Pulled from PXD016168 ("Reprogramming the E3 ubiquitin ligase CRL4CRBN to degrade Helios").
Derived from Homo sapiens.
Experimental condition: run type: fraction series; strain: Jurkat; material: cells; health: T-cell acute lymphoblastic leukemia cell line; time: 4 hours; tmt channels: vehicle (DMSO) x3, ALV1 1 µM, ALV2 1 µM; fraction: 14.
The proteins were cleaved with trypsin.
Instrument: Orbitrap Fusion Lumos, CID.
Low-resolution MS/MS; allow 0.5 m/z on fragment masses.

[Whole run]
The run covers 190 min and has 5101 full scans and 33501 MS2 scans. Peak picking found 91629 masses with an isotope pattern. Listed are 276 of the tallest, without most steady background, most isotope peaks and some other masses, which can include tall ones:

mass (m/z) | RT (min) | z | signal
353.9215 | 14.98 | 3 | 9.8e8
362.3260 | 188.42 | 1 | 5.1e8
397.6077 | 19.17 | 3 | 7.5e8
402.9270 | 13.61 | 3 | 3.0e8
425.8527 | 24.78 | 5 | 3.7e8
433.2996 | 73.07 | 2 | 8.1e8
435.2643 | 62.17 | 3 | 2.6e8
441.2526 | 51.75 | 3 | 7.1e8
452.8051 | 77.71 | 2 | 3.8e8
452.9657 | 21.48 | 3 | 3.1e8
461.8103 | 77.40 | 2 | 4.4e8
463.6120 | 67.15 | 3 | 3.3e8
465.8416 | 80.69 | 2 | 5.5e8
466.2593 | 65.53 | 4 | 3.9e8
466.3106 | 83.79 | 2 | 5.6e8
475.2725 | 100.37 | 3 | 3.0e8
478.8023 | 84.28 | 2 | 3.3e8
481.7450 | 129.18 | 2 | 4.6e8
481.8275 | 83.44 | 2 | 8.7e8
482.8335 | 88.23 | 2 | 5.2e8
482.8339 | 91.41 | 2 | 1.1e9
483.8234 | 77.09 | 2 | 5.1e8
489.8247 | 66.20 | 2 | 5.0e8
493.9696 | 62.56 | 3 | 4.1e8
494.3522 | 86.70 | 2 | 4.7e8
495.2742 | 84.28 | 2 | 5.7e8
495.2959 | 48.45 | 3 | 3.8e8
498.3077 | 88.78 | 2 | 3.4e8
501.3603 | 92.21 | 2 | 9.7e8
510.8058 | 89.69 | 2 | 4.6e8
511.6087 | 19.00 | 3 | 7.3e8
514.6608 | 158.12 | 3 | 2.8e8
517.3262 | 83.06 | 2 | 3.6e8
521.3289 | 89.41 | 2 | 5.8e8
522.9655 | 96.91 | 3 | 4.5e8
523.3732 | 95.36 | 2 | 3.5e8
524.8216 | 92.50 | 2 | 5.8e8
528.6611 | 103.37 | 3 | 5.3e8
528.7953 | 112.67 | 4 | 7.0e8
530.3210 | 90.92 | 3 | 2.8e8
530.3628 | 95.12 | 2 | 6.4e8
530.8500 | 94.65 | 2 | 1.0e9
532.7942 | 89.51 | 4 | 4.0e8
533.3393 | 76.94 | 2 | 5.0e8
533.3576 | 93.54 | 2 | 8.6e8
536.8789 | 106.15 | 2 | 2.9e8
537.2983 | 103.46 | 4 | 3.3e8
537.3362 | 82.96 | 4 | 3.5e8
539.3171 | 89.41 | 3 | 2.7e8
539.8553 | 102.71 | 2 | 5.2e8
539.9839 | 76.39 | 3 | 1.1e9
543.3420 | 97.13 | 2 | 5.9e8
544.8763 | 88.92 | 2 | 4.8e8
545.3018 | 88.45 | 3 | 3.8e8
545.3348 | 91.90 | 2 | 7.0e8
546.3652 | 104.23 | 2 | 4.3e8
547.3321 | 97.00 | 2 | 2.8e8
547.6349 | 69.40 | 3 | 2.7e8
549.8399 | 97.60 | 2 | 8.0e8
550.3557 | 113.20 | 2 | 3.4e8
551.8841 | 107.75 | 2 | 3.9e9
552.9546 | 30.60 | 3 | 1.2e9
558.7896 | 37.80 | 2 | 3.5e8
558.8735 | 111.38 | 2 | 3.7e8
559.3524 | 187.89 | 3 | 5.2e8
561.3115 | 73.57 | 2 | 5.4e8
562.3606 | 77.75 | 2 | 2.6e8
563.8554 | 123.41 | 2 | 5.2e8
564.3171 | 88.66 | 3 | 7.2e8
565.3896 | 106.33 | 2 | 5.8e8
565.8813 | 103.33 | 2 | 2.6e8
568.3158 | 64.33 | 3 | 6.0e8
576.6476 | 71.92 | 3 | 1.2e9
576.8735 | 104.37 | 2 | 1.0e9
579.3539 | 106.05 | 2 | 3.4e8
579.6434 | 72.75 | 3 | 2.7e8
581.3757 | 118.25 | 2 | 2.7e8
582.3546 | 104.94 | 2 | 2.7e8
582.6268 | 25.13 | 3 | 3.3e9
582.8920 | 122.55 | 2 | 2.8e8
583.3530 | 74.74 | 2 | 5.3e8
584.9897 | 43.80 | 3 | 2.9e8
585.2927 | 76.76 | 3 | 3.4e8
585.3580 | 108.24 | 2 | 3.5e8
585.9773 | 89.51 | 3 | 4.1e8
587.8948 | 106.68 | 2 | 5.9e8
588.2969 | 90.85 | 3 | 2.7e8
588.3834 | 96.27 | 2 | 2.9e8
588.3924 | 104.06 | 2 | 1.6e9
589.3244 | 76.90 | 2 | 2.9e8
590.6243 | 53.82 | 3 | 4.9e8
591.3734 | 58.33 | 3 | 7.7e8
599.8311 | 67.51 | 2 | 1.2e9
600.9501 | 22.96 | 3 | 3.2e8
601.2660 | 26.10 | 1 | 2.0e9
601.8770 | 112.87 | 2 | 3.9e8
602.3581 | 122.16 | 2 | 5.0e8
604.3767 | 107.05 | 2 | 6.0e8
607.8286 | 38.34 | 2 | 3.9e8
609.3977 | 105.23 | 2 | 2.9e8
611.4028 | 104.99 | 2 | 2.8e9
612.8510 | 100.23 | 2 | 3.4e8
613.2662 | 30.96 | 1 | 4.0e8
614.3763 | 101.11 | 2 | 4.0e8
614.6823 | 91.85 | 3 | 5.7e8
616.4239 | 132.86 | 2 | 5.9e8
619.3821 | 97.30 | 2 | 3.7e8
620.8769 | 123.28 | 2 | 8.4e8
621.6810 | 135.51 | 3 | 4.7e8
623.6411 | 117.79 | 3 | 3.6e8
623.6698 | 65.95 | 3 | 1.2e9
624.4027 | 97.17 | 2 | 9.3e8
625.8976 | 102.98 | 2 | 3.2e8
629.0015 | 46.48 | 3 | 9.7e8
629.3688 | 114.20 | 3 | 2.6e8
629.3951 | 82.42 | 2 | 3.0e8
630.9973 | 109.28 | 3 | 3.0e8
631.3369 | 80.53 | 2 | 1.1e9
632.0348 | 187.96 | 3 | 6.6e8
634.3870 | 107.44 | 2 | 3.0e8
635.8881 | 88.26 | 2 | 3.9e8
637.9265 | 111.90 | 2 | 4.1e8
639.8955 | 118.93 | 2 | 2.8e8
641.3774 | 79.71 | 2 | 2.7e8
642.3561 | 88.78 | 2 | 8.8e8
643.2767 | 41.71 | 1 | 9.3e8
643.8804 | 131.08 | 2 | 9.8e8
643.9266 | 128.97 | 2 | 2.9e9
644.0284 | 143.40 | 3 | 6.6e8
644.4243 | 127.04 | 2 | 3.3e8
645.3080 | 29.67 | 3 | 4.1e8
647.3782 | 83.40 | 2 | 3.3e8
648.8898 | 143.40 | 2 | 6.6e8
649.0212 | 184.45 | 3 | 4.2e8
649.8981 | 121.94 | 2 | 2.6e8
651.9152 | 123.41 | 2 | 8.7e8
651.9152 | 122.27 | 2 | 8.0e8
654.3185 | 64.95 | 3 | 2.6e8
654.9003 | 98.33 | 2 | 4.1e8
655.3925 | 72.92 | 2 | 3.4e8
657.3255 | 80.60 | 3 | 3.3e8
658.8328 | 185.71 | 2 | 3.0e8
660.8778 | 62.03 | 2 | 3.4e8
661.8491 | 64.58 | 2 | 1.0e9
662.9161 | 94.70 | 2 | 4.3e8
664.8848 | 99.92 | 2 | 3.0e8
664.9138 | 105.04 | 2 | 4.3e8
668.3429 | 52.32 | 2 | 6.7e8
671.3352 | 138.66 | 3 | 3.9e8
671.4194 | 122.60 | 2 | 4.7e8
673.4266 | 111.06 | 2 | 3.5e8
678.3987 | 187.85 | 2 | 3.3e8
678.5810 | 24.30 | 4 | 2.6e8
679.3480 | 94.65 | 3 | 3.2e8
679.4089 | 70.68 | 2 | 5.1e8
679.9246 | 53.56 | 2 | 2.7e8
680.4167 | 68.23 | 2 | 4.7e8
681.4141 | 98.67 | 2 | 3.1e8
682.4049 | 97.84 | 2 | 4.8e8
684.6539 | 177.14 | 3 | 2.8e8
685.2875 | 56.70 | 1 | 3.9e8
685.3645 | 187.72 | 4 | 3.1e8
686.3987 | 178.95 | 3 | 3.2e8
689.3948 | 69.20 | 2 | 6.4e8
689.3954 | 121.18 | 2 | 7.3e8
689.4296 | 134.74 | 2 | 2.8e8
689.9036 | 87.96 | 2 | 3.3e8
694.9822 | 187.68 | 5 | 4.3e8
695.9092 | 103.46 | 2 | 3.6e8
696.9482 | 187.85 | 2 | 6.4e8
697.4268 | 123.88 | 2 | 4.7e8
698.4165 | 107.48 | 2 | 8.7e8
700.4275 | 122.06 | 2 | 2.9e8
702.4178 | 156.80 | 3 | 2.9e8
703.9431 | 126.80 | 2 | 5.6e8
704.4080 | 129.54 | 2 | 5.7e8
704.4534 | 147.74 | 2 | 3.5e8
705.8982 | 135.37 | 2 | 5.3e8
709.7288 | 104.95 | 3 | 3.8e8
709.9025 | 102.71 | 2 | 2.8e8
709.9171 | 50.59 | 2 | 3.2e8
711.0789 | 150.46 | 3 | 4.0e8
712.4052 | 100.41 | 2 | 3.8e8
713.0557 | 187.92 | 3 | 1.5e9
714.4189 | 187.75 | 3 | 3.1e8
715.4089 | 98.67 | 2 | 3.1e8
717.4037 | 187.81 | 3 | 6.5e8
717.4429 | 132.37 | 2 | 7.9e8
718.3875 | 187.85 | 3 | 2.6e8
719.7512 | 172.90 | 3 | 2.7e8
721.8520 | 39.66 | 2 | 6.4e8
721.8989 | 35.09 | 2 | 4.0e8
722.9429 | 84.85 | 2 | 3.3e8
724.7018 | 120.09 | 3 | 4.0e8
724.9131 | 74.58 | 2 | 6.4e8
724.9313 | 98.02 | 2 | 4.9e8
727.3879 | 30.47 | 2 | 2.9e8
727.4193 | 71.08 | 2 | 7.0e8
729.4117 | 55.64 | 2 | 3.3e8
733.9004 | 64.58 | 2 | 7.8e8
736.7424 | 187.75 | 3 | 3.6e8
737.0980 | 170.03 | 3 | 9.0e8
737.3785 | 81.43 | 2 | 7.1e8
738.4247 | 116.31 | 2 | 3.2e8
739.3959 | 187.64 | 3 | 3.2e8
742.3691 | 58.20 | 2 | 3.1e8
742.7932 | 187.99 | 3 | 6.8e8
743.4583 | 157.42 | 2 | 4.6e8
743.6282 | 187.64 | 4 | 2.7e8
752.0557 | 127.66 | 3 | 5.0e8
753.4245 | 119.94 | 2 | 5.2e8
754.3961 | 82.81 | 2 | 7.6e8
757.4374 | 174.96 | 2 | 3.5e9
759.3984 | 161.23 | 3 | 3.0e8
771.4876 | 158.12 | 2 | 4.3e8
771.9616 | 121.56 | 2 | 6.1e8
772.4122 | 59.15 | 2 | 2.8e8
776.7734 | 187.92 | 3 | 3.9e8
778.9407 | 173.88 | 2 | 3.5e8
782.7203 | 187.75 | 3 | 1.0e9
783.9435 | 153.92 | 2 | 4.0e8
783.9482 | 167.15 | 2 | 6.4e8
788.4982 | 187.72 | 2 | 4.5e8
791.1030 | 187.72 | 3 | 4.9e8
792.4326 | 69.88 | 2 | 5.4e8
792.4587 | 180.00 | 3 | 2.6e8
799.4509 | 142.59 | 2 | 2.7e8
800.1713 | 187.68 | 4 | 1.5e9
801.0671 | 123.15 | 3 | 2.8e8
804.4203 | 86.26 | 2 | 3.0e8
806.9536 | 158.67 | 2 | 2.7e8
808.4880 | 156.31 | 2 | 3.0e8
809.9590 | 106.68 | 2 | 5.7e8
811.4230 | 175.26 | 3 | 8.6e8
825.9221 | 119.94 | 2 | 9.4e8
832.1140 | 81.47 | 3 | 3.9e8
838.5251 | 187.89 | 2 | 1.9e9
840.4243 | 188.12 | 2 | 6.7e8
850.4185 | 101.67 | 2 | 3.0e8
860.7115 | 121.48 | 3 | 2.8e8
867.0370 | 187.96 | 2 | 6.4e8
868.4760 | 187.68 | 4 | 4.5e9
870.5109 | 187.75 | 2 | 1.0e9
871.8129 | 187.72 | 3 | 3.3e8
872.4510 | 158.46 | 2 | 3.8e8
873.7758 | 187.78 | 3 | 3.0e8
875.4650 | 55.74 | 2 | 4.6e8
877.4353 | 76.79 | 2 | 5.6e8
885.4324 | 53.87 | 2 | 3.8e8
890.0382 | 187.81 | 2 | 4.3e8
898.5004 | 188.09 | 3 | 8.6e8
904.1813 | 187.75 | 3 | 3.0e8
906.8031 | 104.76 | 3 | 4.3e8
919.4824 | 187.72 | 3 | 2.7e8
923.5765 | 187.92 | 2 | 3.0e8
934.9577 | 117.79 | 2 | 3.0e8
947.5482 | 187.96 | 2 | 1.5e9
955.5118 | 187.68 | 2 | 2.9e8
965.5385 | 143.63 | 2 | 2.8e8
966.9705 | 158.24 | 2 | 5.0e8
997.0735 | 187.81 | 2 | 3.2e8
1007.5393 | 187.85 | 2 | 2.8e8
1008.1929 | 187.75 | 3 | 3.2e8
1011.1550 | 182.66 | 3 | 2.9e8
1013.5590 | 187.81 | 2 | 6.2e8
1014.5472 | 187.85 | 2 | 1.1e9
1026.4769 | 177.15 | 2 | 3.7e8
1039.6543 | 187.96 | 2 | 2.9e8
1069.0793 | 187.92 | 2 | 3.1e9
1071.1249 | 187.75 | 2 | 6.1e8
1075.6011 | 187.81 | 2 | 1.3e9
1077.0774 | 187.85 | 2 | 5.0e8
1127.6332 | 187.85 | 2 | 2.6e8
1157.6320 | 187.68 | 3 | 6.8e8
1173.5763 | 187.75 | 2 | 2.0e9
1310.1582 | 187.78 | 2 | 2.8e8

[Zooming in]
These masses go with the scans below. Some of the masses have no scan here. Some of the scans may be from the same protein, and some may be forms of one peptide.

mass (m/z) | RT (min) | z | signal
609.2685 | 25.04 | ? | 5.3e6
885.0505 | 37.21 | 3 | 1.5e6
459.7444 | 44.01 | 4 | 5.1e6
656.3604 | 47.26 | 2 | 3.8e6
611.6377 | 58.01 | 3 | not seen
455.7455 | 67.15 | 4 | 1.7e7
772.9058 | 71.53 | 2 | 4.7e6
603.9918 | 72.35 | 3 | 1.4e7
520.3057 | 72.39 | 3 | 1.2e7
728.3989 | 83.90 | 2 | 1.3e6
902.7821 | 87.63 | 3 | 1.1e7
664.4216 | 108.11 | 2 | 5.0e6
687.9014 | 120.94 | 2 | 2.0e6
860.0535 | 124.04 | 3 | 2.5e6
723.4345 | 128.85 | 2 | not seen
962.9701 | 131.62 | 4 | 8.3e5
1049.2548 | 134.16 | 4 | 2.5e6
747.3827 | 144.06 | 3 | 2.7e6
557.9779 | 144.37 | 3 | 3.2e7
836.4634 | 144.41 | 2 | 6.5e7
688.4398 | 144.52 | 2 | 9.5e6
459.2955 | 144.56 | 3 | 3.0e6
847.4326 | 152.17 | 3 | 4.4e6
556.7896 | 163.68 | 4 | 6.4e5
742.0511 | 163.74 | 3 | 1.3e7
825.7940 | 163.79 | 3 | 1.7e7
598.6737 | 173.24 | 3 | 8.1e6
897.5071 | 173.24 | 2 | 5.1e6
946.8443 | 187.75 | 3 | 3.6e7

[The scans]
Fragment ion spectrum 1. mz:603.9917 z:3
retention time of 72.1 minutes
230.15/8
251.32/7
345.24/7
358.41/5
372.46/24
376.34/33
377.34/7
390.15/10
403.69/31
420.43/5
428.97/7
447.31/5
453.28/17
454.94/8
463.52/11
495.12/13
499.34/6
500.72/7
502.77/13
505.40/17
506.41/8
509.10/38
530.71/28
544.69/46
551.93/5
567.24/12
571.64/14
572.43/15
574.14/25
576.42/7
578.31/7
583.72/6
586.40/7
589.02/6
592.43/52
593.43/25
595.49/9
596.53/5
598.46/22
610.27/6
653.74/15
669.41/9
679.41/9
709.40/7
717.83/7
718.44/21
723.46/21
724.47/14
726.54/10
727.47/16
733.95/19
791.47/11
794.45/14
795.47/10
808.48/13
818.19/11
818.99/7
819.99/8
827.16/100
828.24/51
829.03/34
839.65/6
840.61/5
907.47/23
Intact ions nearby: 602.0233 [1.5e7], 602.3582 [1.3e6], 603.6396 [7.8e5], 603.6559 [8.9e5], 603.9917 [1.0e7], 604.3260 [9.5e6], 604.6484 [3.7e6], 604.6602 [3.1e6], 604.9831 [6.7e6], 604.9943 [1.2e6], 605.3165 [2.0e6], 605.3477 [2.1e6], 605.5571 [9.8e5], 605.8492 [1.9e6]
Sequences that fit:
  [+229.1629]-DRIELC[+57.0215]AMSEK[+229.1629] | 99%
Peak identities:
251.32	b2^2
345.24	b1
358.41	y1-18
372.46	b4^2
376.34	y1
377.34	y1 iso1
428.97	b5^2
505.40	y2
509.10	b6^2
544.69	b7^2
586.40	a3
592.43	y3
593.43	y3 iso1
717.83	b10^2
723.46	y4
794.45	y5

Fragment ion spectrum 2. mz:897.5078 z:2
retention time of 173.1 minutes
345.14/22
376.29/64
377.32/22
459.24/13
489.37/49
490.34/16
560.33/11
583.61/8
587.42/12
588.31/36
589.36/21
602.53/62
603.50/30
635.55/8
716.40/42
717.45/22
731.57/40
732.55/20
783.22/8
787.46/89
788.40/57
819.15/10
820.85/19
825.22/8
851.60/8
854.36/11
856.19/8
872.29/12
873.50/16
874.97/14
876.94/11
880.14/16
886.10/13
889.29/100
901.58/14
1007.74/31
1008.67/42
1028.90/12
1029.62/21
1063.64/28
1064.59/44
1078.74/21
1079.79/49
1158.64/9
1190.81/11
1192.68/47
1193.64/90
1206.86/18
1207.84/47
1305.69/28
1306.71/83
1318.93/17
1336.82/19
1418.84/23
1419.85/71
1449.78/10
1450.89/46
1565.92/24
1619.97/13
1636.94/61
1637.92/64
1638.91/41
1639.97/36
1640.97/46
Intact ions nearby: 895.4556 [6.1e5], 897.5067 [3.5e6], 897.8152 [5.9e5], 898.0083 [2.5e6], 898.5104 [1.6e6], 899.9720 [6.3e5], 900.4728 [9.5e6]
Sequences that fit:
  [+229.1629]-DNEQALYELLK[+229.1629] | 99%
Peak identities:
345.14	b1
376.29	y1
377.32	y1 iso1
459.24	b2
489.37	y2
490.34	y2 iso1
560.33	a3
588.31	b3
602.53	y3
603.50	y3 iso1
716.40	b4
717.45	b4 iso1
731.57	y4
732.55	y4 iso1
787.46	b5
788.40	b5 iso1
1007.74	y6
1063.64	b7
1078.74	y7
1192.68	b8
1206.86	y8
1305.69	b9
1418.84	b10
1449.78	y10

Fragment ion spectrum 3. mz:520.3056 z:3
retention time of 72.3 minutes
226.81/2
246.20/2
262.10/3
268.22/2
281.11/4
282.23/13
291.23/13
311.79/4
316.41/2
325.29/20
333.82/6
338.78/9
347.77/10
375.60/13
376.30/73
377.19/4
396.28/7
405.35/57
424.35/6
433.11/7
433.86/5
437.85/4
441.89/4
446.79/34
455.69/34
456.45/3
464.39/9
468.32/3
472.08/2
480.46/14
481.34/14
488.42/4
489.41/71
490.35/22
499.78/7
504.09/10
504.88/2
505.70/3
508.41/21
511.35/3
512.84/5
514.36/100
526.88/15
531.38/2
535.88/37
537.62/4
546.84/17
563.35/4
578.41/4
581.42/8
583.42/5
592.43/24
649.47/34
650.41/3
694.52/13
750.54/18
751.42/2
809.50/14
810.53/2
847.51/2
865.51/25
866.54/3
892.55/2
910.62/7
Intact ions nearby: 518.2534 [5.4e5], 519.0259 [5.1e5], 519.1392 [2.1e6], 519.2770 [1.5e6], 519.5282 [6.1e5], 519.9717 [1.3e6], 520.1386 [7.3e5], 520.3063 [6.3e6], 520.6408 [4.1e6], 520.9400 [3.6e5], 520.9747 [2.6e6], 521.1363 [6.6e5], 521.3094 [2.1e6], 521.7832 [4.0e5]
Sequences that fit:
  [+229.1629]-LHTLDTC[+57.0215]LK[+229.1629] | 99%
Peak identities:
291.23	b3^2
325.29	y3^2
338.78	b4-18^2
347.77	b4^2
375.60	y4^2
376.30	y1
377.19	y1 iso1
405.35	b5^2
446.79	b6-18^2
455.69	b6^2
480.46	b2
489.41	y2
490.35	y2 iso1
514.36	precursor-18^3
526.88	b7-18^2
535.88	b7^2
581.42	b3
592.43	b8^2
649.47	y3
650.41	y3 iso1
694.52	b4
750.54	y4
751.42	y4 iso1
809.50	b5
810.53	b5 iso1
847.51	y5-18
865.51	y5
866.54	y5 iso1
892.55	b6-18
910.62	b6

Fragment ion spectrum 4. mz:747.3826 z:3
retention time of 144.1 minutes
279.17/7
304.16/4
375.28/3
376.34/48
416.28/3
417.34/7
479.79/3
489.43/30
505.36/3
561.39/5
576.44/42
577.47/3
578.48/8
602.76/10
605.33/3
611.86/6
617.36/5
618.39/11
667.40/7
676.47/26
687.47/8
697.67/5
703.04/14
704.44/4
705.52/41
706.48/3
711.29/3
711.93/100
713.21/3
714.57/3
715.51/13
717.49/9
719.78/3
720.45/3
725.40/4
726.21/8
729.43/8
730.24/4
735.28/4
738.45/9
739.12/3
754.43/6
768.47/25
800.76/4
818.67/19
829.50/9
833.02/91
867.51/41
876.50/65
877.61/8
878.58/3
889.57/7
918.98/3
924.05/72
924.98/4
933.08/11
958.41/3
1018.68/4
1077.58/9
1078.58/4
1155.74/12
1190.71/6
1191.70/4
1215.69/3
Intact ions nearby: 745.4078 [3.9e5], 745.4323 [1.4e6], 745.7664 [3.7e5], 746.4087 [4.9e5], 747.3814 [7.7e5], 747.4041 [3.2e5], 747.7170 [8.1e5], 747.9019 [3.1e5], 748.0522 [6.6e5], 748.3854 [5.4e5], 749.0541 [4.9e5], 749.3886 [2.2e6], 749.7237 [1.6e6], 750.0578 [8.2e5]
Sequences that fit:
  [+229.1629]-EHEWM[+15.9949]YTEALESLK[+229.1629] | 99%
Peak identities:
376.34	y1
479.79	b5^2
489.43	y2
561.39	b6^2
576.44	y3
577.47	y3 iso1
602.76	b7-18^2
611.86	b7^2
676.47	b8^2
687.47	y4-18
703.04	b9-18^2
705.52	y4
711.93	b9^2
715.51	y10^2
768.47	b10^2
818.67	y5
833.02	b11^2
867.51	b12-18^2
876.50	b12^2
889.57	y6
924.05	b13-18^2
933.08	b13^2
958.41	b5
1018.68	y7

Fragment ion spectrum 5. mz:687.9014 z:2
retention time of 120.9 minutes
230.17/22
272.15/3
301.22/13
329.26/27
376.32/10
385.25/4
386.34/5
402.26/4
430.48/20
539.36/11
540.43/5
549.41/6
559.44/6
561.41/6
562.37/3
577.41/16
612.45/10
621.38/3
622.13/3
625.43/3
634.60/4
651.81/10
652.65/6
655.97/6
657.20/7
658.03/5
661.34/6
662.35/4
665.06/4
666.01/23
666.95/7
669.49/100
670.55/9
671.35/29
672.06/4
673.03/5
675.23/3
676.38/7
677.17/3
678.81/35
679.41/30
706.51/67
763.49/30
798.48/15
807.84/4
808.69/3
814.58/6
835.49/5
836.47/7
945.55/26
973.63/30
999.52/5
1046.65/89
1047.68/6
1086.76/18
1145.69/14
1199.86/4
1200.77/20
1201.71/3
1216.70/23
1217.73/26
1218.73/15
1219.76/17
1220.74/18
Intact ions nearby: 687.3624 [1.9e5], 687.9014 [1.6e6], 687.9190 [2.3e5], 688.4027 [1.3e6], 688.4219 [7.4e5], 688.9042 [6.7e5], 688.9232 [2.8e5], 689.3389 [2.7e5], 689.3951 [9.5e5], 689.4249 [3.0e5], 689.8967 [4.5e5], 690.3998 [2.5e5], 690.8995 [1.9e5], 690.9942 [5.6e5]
Sequences that fit:
  [+229.1629]-VTFEGPLLNR | 99%
Peak identities:
272.15	y2-17
301.22	a1
329.26	b1
385.25	y3-17
402.26	y3
430.48	b2
549.41	a3
559.44	b3-18
577.41	b3
612.45	y5
669.49	y6
670.55	y6 iso1
678.81	precursor-18^2
706.51	b4
763.49	b5
798.48	y7
945.55	y8
973.63	b7
1046.65	y9
1047.68	y9 iso1
1086.76	b8
1200.77	b9
1201.71	b9 iso1

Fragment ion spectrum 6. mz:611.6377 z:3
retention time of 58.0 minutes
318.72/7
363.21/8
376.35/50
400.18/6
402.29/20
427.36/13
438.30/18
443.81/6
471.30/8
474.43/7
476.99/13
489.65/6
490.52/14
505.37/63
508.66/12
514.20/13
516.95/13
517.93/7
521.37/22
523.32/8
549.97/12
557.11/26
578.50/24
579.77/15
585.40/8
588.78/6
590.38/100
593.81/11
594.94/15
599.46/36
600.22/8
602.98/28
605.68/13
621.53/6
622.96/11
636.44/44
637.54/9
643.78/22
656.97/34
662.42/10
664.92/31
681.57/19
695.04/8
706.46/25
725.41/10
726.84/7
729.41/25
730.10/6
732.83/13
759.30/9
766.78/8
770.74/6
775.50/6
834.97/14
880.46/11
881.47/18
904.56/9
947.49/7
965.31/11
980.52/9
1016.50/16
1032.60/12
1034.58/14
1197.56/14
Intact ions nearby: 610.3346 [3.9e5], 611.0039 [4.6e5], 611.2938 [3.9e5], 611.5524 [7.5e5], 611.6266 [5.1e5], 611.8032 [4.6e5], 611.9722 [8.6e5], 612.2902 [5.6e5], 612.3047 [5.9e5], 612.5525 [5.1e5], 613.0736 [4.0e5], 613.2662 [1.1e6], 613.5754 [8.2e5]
Sequences that fit:
  [+229.1629]-TVADSDESYMEK[+229.1629] | 99%
Peak identities:
318.72	y3^2
376.35	y1
400.18	y4^2
402.29	a2
443.81	y5^2
474.43	b7^2
505.37	y2
590.38	b9-18^2
599.46	b9^2
605.68	precursor-18^3
636.44	y3
637.54	y3 iso1
664.92	b10^2
729.41	b11^2
947.49	b7
1016.50	b8-18
1034.58	b8
1197.56	b9

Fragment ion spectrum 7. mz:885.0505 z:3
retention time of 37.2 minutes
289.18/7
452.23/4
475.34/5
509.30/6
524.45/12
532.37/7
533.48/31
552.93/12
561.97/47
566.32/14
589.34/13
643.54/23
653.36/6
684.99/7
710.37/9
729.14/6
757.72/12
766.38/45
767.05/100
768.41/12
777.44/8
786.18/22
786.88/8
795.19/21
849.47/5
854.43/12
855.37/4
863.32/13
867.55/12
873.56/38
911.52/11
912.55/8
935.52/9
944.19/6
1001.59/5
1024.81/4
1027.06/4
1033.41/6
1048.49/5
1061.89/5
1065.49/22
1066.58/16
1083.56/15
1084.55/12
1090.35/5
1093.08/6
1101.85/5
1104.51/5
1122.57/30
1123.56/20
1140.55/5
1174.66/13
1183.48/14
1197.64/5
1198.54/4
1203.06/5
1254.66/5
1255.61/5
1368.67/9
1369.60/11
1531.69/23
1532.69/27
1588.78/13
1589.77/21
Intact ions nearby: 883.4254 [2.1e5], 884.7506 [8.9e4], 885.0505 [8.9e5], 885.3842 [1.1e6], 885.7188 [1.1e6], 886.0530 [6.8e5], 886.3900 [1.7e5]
Sequences that fit: no reliable match

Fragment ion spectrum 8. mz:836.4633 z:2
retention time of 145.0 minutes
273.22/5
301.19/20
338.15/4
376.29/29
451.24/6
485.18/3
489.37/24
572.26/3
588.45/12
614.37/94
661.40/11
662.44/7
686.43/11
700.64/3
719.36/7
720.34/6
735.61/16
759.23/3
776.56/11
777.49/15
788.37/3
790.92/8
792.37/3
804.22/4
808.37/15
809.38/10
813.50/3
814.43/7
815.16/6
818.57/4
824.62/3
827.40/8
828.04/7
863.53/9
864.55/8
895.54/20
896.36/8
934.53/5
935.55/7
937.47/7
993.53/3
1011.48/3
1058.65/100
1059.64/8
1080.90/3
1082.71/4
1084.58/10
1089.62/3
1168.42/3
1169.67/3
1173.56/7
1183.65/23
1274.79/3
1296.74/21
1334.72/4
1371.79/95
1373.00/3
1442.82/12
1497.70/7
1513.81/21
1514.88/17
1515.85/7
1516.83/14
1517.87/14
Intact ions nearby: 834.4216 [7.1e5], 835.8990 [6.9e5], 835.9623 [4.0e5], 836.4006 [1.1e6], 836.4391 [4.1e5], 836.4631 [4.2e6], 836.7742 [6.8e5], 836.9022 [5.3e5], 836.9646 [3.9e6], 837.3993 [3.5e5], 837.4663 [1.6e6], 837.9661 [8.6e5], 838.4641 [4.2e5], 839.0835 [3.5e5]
Sequences that fit:
  [+229.1629]-APTDYC[+57.0215]FVLK[+229.1629] | 99%
Peak identities:
273.22	a1
301.19	b1
376.29	y1
489.37	y2
588.45	y3
614.37	b4
686.43	y9^2
735.61	y4
777.49	b5
895.54	y5
896.36	y5 iso1
937.47	b6
1058.65	y6
1059.64	y6 iso1
1084.58	b7
1173.56	y7
1183.65	b8
1274.79	y8
1296.74	b9
1371.79	y9

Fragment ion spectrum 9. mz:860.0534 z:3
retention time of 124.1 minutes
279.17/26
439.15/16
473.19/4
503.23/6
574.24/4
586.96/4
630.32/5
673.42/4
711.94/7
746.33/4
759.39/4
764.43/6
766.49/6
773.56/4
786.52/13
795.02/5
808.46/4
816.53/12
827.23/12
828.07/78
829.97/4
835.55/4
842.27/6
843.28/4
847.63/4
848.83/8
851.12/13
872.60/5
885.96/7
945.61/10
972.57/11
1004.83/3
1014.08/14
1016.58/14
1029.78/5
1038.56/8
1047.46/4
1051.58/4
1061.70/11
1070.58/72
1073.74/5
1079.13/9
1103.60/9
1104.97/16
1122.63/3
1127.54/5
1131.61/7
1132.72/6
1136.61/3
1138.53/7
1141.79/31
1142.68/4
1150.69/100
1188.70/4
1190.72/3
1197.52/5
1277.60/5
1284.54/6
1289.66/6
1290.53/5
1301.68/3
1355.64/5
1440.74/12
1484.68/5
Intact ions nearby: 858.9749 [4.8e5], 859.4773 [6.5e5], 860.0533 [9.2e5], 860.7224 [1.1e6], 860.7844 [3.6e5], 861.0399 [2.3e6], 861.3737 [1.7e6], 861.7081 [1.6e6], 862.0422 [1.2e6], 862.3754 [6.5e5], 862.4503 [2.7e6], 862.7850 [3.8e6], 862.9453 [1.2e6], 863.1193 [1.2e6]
Sequences that fit:
  [+229.1629]-SGLDDVEASSSYSNEQQLC[+57.0215]PY | 90%
Peak identities:
279.17	y2
439.15	y3
586.96	b10-18^2
630.32	b11-18^2
711.94	b12-18^2
764.43	b13^2
808.46	y6
816.53	b6
885.96	b15^2
945.61	b7
1014.08	b17^2
1016.58	b8
1051.58	y8
1061.70	b18-18^2
1070.58	b18^2
1103.60	b9
1138.53	y9
1141.79	b19-18^2
1150.69	b19^2
1190.72	b10
1277.60	b11
1284.54	y10-17
1301.68	y10
1440.74	b12

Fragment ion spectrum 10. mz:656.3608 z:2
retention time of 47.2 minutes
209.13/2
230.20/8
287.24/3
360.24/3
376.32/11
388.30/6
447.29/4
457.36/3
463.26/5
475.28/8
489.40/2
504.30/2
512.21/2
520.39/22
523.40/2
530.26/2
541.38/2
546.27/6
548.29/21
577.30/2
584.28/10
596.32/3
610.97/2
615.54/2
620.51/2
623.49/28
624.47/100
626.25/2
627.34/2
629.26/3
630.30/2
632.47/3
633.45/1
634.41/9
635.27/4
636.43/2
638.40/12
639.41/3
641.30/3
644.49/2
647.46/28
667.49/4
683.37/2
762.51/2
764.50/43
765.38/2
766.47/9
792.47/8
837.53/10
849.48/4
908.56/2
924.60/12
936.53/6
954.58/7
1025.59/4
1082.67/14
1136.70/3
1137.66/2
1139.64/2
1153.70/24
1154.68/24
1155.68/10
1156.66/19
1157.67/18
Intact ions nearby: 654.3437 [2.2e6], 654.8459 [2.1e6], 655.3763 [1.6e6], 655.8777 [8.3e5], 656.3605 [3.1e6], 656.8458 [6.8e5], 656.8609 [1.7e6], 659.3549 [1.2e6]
Sequences that fit:
  [+229.1629]-GTC[+57.0215]PFGSK[+229.1629] | 99%
Peak identities:
287.24	b1
360.24	a2
376.32	y1
388.30	b2
504.30	y7-18^2
520.39	y3
548.29	b3
627.34	b4-18
647.46	precursor-18^2
667.49	y4
764.50	y5
765.38	y5 iso1
792.47	b5
849.48	b6
924.60	y6
936.53	b7
1025.59	y7

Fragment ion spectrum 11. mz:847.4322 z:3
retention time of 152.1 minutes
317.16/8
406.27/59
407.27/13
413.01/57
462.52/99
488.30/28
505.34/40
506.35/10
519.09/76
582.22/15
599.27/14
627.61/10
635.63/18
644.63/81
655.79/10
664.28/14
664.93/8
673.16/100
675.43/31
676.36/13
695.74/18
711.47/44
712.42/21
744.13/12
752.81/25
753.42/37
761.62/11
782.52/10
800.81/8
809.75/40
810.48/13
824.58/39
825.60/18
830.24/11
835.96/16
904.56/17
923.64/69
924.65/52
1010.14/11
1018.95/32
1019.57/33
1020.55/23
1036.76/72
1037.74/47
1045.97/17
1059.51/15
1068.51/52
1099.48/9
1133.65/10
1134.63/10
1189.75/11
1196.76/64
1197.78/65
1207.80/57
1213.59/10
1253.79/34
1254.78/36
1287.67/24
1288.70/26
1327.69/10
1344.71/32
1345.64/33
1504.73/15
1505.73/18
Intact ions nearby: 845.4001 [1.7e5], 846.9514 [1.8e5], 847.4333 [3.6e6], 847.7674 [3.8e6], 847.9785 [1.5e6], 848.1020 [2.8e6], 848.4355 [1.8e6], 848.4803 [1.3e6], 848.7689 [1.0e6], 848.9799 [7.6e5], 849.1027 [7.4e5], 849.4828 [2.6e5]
Sequences that fit:
  [+229.1629]-SPPTVLVIC[+57.0215]GPGNN[+0.9840]GGDGLVC[+57.0215]AR | 95%
Peak identities:
317.16	b1
406.27	y3
407.27	y3 iso1
488.30	y4-17
505.34	y4
506.35	y4 iso1
627.61	b10^2
644.63	y13^2
673.16	y14^2
675.43	y6
676.36	y6 iso1
695.74	b12-18^2
711.47	b5
712.42	b5 iso1
744.13	y15-18^2
752.81	y15^2 or b13-18^2
761.62	b13^2
809.75	y16^2
824.58	b6
825.60	b6 iso1
904.56	y9
923.64	b7
924.65	b7 iso1
1018.95	b19^2
1019.57	y10
1020.55	y10 iso1
1036.76	b8
1037.74	b8 iso1
1068.51	b20^2
1133.65	y11
1196.76	b9
1253.79	b10
1287.67	y13
1344.71	y14
1345.64	y14 iso1
1504.73	y15

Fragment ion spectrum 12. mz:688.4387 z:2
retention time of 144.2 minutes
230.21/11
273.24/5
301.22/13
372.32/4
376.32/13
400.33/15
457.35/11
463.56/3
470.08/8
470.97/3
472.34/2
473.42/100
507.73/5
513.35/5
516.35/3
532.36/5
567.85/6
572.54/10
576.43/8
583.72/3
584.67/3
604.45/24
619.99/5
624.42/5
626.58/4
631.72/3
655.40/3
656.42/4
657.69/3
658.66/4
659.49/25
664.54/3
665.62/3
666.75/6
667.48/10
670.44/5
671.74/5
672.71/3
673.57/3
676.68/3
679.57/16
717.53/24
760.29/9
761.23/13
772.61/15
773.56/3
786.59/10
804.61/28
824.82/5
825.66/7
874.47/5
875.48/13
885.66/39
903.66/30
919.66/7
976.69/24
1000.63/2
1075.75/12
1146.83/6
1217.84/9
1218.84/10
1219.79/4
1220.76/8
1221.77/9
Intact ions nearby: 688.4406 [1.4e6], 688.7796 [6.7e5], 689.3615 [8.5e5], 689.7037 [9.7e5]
Sequences that fit:
  [+229.1629]-AVGFLSVPK[+229.1629] | 99%
Peak identities:
273.24	a1
301.22	b1
372.32	a2
376.32	y1
400.33	b2
457.35	b3
473.42	y2
572.54	y3
576.43	a4
604.45	b4
659.49	y4
679.57	precursor-18^2
717.53	b5
772.61	y5
773.56	y5 iso1
786.59	b6-18
804.61	b6
885.66	b7-18
903.66	b7
919.66	y6
976.69	y7
1000.63	b8
1075.75	y8

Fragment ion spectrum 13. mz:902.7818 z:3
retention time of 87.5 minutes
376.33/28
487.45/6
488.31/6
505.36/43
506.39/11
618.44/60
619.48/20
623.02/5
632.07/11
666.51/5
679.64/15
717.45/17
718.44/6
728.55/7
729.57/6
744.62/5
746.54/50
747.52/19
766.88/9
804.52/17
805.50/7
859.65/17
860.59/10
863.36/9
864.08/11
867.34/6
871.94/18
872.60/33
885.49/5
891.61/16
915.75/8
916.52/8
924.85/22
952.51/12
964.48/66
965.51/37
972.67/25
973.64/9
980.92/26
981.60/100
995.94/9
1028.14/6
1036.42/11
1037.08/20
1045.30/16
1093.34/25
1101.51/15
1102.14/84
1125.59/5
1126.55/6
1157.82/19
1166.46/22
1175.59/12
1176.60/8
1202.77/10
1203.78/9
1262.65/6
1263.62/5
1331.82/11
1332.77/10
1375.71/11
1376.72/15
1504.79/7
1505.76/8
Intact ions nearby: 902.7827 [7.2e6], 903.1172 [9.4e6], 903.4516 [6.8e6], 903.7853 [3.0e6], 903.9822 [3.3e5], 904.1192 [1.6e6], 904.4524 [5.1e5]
Sequences that fit:
  [+229.1629]-EETQSC[+57.0215]PNSLEDNNLQLEK[+229.1629] | 99%
Peak identities:
376.33	y1
505.36	y2
506.39	y2 iso1
618.44	y3
619.48	y3 iso1
623.02	b9-18^2
632.07	b9^2
666.51	y9^2
679.64	b10-18^2
717.45	b4
718.44	b4 iso1
728.55	y4-18
746.54	y4
747.52	y4 iso1
766.88	y11^2
804.52	b5
805.50	b5 iso1
859.65	y5
860.59	y5 iso1
867.34	b13^2
871.94	y13^2
924.85	b14^2
964.48	b6
965.51	b6 iso1
973.64	y6
980.92	b15^2
995.94	y15^2
1045.30	b16^2
1166.46	b18^2 or y18-17^2
1175.59	b8
1176.60	b8 iso1
1202.77	y8
1203.78	y8 iso1
1262.65	b9
1263.62	b9 iso1
1331.82	y9
1332.77	y9 iso1
1375.71	b10
1504.79	b11
1505.76	b11 iso1

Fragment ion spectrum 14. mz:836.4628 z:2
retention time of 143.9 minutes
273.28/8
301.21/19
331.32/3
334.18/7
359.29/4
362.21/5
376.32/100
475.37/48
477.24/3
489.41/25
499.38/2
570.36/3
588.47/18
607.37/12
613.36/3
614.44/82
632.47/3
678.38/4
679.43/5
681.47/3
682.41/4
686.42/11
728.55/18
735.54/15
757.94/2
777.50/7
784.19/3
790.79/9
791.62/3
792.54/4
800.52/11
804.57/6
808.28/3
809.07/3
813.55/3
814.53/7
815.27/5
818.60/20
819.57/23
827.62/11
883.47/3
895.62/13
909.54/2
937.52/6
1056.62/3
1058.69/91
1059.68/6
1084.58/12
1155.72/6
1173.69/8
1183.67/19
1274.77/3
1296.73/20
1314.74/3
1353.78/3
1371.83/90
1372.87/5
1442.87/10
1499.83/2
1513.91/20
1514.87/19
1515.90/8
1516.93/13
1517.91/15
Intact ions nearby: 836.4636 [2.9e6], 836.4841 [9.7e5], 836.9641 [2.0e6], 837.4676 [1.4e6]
The same precursor as scan 8. The peaks in common include that scan's y3, y4, y5, y6, y7, y8, y9 and y9^2.
Sequences that fit:
  [+229.1629]-APTDYC[+57.0215]FVLK[+229.1629] | 99%
Peak identities:
273.28	a1
301.21	b1
359.29	y1-17
376.32	y1
489.41	y2
499.38	b3
588.47	y3
614.44	b4
686.42	y9^2
735.54	y4
777.50	b5
827.62	precursor-18^2
895.62	y5
909.54	a6
937.52	b6
1056.62	a7
1058.69	y6
1059.68	y6 iso1
1084.58	b7
1173.69	y7
1183.67	b8
1274.77	y8
1296.73	b9
1353.78	y9-18
1371.83	y9
1372.87	y9 iso1

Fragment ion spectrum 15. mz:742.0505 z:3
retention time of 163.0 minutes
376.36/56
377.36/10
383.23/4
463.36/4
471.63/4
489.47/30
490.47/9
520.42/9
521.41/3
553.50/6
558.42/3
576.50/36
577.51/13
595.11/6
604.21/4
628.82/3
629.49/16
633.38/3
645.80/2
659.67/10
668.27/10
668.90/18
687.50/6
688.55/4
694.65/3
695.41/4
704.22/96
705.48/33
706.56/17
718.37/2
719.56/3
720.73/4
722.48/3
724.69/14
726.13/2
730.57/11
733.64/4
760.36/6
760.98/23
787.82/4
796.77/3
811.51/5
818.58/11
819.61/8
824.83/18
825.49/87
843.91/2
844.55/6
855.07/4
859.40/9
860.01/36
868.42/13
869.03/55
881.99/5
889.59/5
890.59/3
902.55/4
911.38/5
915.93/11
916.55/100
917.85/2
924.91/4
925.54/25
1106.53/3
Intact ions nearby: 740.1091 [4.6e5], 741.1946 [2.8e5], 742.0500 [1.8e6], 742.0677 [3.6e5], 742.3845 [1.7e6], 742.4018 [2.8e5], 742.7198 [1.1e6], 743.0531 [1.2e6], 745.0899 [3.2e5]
Relative to scan 4, this peptide measures about 16.00 Da lighter. The peaks in common include that scan's y1, y2, y3, y4, y5 and y6. Shifted by that mass, divided by the ion's charge: that scan's b8^2 to 668.27, b9^2 to 704.22, b11^2 to 824.83, b12^2 to 868.42.
Sequences that fit:
  [+229.1629]-EHEWMYTEALESLK[+229.1629] | 99%
Peak identities:
376.36	y1
377.36	y1 iso1
489.47	y2
490.47	y2 iso1
558.42	y3-18
576.50	y3
577.51	y3 iso1
668.27	b8^2
687.50	y4-18
704.22	b9^2
705.48	y4
706.56	y4 iso1
811.51	b4
818.58	y5
824.83	b11^2
859.40	b12-18^2
868.42	b12^2
889.59	y6
890.59	y6 iso1
915.93	b13-18^2

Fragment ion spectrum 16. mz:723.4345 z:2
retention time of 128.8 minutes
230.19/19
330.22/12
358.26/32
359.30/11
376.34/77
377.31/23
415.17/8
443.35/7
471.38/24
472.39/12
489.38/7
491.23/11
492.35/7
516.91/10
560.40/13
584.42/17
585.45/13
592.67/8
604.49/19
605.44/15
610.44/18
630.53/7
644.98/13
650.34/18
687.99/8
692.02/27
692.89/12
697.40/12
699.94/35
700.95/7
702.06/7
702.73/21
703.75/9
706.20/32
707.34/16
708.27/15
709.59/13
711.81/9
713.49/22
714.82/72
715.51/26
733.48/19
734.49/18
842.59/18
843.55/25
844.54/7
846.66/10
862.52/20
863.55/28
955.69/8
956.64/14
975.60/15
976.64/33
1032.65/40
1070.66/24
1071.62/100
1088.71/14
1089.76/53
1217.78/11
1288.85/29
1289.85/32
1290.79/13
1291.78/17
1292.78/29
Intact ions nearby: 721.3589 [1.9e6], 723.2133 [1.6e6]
Sequences that fit:
  [+229.1629]-QLLEELDK[+229.1629] | 99%
Peak identities:
330.22	a1
358.26	b1
376.34	y1
377.31	y1 iso1
443.35	a2
471.38	b2
491.23	y2
584.42	b3
604.49	y3
713.49	b4
714.82	precursor-18^2
733.48	y4
842.59	b5
862.52	y5
955.69	b6
975.60	y6
1070.66	b7
1071.62	y7-17
1088.71	y7

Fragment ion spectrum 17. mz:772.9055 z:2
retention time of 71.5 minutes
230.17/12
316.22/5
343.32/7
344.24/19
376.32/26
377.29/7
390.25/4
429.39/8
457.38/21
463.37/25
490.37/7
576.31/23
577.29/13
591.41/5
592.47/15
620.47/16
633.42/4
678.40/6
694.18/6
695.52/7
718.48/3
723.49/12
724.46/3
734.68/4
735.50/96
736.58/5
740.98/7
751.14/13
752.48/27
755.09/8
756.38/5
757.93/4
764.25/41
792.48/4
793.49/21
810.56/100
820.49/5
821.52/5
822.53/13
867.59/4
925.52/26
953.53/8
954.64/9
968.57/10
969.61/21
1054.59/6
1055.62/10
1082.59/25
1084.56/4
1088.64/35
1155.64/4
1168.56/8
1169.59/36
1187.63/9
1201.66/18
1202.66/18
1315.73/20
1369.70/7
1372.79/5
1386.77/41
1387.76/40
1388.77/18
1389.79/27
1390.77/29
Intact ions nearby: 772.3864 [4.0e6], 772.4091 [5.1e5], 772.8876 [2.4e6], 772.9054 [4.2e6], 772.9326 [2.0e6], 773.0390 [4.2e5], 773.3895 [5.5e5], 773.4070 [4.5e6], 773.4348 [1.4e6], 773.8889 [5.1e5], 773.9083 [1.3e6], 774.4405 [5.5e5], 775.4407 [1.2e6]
Sequences that fit:
  [+229.1629]-NLYDSMESK[+229.1629] | 99%
Peak identities:
316.22	a1
344.24	b1
376.32	y1
377.29	y1 iso1
429.39	a2
457.38	b2
463.37	y2
592.47	y3 or a3
620.47	b3
718.48	b4-17
723.49	y4
724.46	y4 iso1
735.50	b4
736.58	b4 iso1
764.25	precursor-18^2
792.48	y5-18
793.49	y5-17
810.56	y5
822.53	b5
925.52	y6
953.53	b6
1054.59	a7
1082.59	b7
1088.64	y7
1169.59	b8
1201.66	y8

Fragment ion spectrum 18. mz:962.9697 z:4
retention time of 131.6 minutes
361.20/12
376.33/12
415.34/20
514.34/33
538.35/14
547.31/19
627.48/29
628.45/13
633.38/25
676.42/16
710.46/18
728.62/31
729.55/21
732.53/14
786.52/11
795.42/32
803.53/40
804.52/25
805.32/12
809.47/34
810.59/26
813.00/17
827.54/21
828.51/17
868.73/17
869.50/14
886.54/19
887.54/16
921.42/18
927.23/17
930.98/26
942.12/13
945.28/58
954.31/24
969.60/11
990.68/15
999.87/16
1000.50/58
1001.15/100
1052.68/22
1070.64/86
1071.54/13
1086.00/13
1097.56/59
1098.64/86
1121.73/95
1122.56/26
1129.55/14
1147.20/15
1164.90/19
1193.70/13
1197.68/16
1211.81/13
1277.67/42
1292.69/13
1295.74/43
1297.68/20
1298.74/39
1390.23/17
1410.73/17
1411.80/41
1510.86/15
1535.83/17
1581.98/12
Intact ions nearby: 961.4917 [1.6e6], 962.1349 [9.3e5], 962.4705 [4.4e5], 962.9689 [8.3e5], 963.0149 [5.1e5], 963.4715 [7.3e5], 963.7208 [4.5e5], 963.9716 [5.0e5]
Sequences that fit:
  [+229.1629]-IEEAPEATPQPSQPGPSSPISLSAEEENAEGEVSR | 90%
Peak identities:
361.20	y3
547.31	y5
676.42	y6
969.60	b7
990.68	y9
1070.64	b8
1071.54	b8 iso1
1121.73	y22^2
1277.67	y25^2
1295.74	b10
1390.23	y27^2

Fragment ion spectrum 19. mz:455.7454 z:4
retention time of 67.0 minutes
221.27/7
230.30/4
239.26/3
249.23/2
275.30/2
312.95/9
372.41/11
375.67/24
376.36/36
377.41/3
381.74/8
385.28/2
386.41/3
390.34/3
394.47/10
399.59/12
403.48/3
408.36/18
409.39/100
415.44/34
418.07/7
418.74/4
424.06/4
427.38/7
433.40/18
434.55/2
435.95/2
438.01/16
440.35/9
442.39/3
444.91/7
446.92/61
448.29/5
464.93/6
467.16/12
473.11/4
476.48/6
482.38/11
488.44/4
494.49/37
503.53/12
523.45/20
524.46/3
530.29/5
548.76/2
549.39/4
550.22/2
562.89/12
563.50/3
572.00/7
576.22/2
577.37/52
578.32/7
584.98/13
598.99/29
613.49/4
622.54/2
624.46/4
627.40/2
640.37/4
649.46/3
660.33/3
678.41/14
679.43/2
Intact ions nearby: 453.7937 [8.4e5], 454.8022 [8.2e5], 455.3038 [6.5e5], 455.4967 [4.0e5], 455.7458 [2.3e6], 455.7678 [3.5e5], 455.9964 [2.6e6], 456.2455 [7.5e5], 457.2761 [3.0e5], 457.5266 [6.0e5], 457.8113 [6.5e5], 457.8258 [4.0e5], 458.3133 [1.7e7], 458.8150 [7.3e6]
Sequences that fit:
  [+229.1629]-SMETHIMHTFK[+229.1629] | 99%
Peak identities:
312.95	y3^2
376.36	y1
377.41	y1 iso1
408.36	b5^2
415.44	y8^3
433.40	b9^3
438.01	y5-18^2
446.92	y5^2
448.29	b2
503.53	y6^2
523.45	y2
524.46	y2 iso1
549.39	a3
562.89	y7-18^2
577.37	b3
578.32	b3 iso1
598.99	b8^2
624.46	y3
678.41	b4
679.43	b4 iso1

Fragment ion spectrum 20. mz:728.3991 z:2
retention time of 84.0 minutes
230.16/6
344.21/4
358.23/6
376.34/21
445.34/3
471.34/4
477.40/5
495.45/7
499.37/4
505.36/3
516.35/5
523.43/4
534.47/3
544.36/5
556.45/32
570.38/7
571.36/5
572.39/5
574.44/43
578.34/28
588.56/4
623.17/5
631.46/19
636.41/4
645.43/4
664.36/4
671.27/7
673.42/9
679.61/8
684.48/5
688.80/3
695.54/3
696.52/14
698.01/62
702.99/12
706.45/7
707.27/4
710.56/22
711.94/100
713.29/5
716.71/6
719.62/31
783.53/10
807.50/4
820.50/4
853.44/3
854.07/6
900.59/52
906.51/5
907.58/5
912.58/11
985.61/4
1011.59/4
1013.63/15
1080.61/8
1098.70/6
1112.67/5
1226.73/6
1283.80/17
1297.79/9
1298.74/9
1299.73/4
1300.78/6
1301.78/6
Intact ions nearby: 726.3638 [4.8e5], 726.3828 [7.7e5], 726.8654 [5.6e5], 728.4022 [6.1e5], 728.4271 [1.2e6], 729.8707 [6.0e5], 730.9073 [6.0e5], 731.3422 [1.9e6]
Sequences that fit:
  [+229.1629]-NTVEFMEK[+229.1629] | 99%
Peak identities:
344.21	b1
376.34	y1
445.34	b2
505.36	y2
516.35	a3
544.36	b3
636.41	y3
645.43	a4
673.42	b4
719.62	precursor-18^2
783.53	y4
820.50	b5
912.58	y5
1011.59	y6
1080.61	b7
1112.67	y7

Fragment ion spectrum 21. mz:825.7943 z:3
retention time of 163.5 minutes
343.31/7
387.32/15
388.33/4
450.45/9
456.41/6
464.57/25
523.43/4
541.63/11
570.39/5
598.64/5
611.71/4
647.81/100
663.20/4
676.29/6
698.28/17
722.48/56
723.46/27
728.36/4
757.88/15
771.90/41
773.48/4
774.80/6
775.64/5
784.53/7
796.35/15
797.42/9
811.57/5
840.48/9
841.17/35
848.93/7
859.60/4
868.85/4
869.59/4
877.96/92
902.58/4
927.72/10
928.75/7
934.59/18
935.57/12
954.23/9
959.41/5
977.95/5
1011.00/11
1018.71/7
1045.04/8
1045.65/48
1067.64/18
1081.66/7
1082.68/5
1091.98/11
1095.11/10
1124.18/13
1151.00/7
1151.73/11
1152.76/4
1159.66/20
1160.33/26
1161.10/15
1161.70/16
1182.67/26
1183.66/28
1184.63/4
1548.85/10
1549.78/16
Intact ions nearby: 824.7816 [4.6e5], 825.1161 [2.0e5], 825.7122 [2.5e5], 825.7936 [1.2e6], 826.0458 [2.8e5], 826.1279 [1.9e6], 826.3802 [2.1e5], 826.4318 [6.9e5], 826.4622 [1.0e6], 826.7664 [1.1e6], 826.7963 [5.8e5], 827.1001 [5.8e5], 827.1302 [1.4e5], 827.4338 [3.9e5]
Sequences that fit:
  [+229.1629]-LINK[+229.1629]PGPDTFPDYGDVLR | 99%
Peak identities:
343.31	b1
387.32	y3
388.33	y3 iso1
456.41	b2
464.57	b4^2
541.63	y9^2 or b6^2
570.39	b3
647.81	b8^2
698.28	b9^2 or y12^2
722.48	y6
723.46	y6 iso1
771.90	b10^2
774.80	y14^2
877.96	b12^2
927.72	b4
928.75	b4 iso1
934.59	y8
935.57	y8 iso1
959.41	b13^2
1011.00	y16^2
1045.04	b15^2
1161.70	b7-17
1182.67	y10
1548.85	y14

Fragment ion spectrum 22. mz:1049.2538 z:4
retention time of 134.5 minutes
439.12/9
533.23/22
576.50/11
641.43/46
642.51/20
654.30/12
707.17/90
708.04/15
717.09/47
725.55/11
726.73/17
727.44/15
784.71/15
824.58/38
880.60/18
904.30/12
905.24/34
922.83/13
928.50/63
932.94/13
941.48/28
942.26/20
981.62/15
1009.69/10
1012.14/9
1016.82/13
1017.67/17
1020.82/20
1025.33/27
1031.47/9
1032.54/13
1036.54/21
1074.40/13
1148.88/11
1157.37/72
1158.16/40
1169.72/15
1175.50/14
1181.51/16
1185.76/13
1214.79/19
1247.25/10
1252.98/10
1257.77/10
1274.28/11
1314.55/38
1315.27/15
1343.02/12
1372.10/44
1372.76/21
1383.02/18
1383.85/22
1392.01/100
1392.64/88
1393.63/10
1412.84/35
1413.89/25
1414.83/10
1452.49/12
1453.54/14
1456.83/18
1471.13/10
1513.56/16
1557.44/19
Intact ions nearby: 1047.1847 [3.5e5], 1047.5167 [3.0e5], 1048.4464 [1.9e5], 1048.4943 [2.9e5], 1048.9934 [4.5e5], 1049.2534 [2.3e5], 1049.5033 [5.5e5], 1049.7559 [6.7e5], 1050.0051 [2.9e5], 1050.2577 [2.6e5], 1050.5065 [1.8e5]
Sequences that fit:
  [+229.1629]-LNLAPAATTSNEPSGNNPPTHLSLDPTNAENTASQS[+79.9663]PR | 80%
  [+229.1629]-LNLAPAATTSNEPSGNNPPTHLSLDPTNAENTAS[+79.9663]QSPR | 5%
  something unlisted | 15%
Localization is not certain.
Peak identities for the first candidate:
439.12	y3
641.43	b4
642.51	b4 iso1
654.30	y5
707.17	y19^3 or b12^2
880.60	b7
928.50	y26^3
981.62	b8
1157.37	y21^2 or b21^2
1169.72	b10
1257.77	b23^2
1314.55	b24^2
1343.02	y25^2 or y26-98^2
1372.10	b25^2
1392.01	y26^2
1412.84	b12
1413.89	b12 iso1
1452.49	y13
1471.13	b27^2
1513.56	y28^2

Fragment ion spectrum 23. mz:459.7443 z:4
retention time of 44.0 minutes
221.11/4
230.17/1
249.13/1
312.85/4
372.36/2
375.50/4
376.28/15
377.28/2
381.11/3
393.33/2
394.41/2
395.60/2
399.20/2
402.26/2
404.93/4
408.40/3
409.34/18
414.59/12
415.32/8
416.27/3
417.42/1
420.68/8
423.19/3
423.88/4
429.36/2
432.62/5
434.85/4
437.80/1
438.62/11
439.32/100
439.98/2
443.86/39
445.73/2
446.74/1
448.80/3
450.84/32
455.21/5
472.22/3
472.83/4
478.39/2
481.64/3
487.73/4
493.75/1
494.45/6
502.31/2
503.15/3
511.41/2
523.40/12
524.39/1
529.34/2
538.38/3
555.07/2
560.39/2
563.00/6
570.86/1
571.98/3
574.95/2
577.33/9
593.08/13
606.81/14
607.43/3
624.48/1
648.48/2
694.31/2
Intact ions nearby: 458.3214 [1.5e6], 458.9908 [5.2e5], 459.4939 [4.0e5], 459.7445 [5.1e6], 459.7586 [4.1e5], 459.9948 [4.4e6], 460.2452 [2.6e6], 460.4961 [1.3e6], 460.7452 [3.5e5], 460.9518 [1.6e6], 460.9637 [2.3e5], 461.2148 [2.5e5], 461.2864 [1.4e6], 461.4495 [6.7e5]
Relative to scan 19, the neutral mass is about 16.00 Da heavier. The peaks in common include that scan's y1, y2 and y8^3. Moved by the same mass, divided by the ion's charge: that scan's b3 to 593.08, b8^2 to 606.81.
Sequences that fit:
  [+229.1629]-SM[+15.9949]ETHIMHTFK[+229.1629] | 98%
Peak identities:
376.28	y1
377.28	y1 iso1
415.32	y8^3
438.62	b9^3 or y5-17^2
523.40	y2
524.39	y2 iso1
571.98	y7^2
593.08	b3
606.81	b8^2

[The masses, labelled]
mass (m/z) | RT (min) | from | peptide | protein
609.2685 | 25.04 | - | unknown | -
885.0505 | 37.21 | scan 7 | unknown | -
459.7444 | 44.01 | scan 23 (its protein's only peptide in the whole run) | [+229.1629]-SM[+15.9949]ETHIMHTFK[+229.1629] | RFK (rests on one peptide)
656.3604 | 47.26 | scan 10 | [+229.1629]-GTC[+57.0215]PFGSK[+229.1629] | MKRN2
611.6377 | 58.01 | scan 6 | [+229.1629]-TVADSDESYMEK[+229.1629] | CLSPN
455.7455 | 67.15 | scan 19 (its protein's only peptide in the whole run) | [+229.1629]-SMETHIMHTFK[+229.1629] | RFK (rests on one peptide)
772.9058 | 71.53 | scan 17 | [+229.1629]-NLYDSMESK[+229.1629] | SPDL1
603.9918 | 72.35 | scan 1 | [+229.1629]-DRIELC[+57.0215]AMSEK[+229.1629] | SMARCAD1
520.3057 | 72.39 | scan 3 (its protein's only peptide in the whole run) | [+229.1629]-LHTLDTC[+57.0215]LK[+229.1629] | FASTKD2 (rests on one peptide)
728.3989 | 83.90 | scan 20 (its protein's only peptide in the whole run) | [+229.1629]-NTVEFMEK[+229.1629] | CEP162 (rests on one peptide)
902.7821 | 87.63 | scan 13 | [+229.1629]-EETQSC[+57.0215]PNSLEDNNLQLEK[+229.1629] | SPDL1
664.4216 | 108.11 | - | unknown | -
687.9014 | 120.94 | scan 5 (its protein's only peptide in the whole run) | [+229.1629]-VTFEGPLLNR | SFI1 (rests on one peptide)
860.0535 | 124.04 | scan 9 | [+229.1629]-SGLDDVEASSSYSNEQQLC[+57.0215]PY | MKRN2
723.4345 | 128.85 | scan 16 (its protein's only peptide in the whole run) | [+229.1629]-QLLEELDK[+229.1629] | HACL1 (rests on one peptide)
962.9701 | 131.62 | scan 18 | [+229.1629]-IEEAPEATPQPSQPGPSSPISLSAEEENAEGEVSR | SMARCAD1
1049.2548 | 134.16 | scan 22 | [+229.1629]-LNLAPAATTSNEPSGNNPPTHLSLDPTNAENTASQS[+79.9663]PR (site uncertain) | DAXX
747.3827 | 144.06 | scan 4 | [+229.1629]-EHEWM[+15.9949]YTEALESLK[+229.1629] | SMARCAD1
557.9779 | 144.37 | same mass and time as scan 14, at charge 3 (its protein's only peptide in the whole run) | [+229.1629]-APTDYC[+57.0215]FVLK[+229.1629] | APBB1IP (rests on one peptide)
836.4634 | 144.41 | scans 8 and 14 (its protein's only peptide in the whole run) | [+229.1629]-APTDYC[+57.0215]FVLK[+229.1629] | APBB1IP (rests on one peptide)
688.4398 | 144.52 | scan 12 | [+229.1629]-AVGFLSVPK[+229.1629] | CLSPN
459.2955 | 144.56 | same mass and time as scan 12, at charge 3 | [+229.1629]-AVGFLSVPK[+229.1629] | CLSPN
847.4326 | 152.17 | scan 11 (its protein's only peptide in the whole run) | [+229.1629]-SPPTVLVIC[+57.0215]GPGNN[+0.9840]GGDGLVC[+57.0215]AR | NAXE (rests on one peptide)
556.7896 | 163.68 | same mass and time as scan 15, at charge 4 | [+229.1629]-EHEWMYTEALESLK[+229.1629] | SMARCAD1
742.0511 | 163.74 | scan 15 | [+229.1629]-EHEWMYTEALESLK[+229.1629] | SMARCAD1
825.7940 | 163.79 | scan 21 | [+229.1629]-LINK[+229.1629]PGPDTFPDYGDVLR | DAXX
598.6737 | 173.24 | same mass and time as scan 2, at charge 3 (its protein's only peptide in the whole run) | [+229.1629]-DNEQALYELLK[+229.1629] | MIER3 (rests on one peptide)
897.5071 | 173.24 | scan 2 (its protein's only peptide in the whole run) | [+229.1629]-DNEQALYELLK[+229.1629] | MIER3 (rests on one peptide)
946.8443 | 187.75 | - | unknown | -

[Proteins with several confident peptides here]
- Scans 1, 4, 15 and 18: 3 peptides of SWI/SNF-related matrix-associated actin-dependent regulator of chromatin subfamily A containing DEAD/H box 1 (SMARCAD1, Q9H4L7). These scans cover residues 17-51, 277-290 and 736-746 of its 1026 residues.
- Scans 6 and 12: 2 peptides of Claspin (CLSPN, Q9HAW4). These scans cover residues 106-117 and 709-717 of its 1339 residues.
- Scans 9 and 10: 2 peptides of E3 ubiquitin-protein ligase makorin-2 (MKRN2, Q9H000). These scans cover residues 153-173 and 335-342 of its 416 residues.
- Scans 13 and 17: 2 peptides of Protein Spindly (SPDL1, Q96EA4). These scans cover residues 345-353 and 485-503 of its 605 residues.
- Scans 21 and 22: 2 peptides of Death domain-associated protein 6 (DAXX, Q9UER7). These scans cover residues 143-180 and 274-291 of its 740 residues.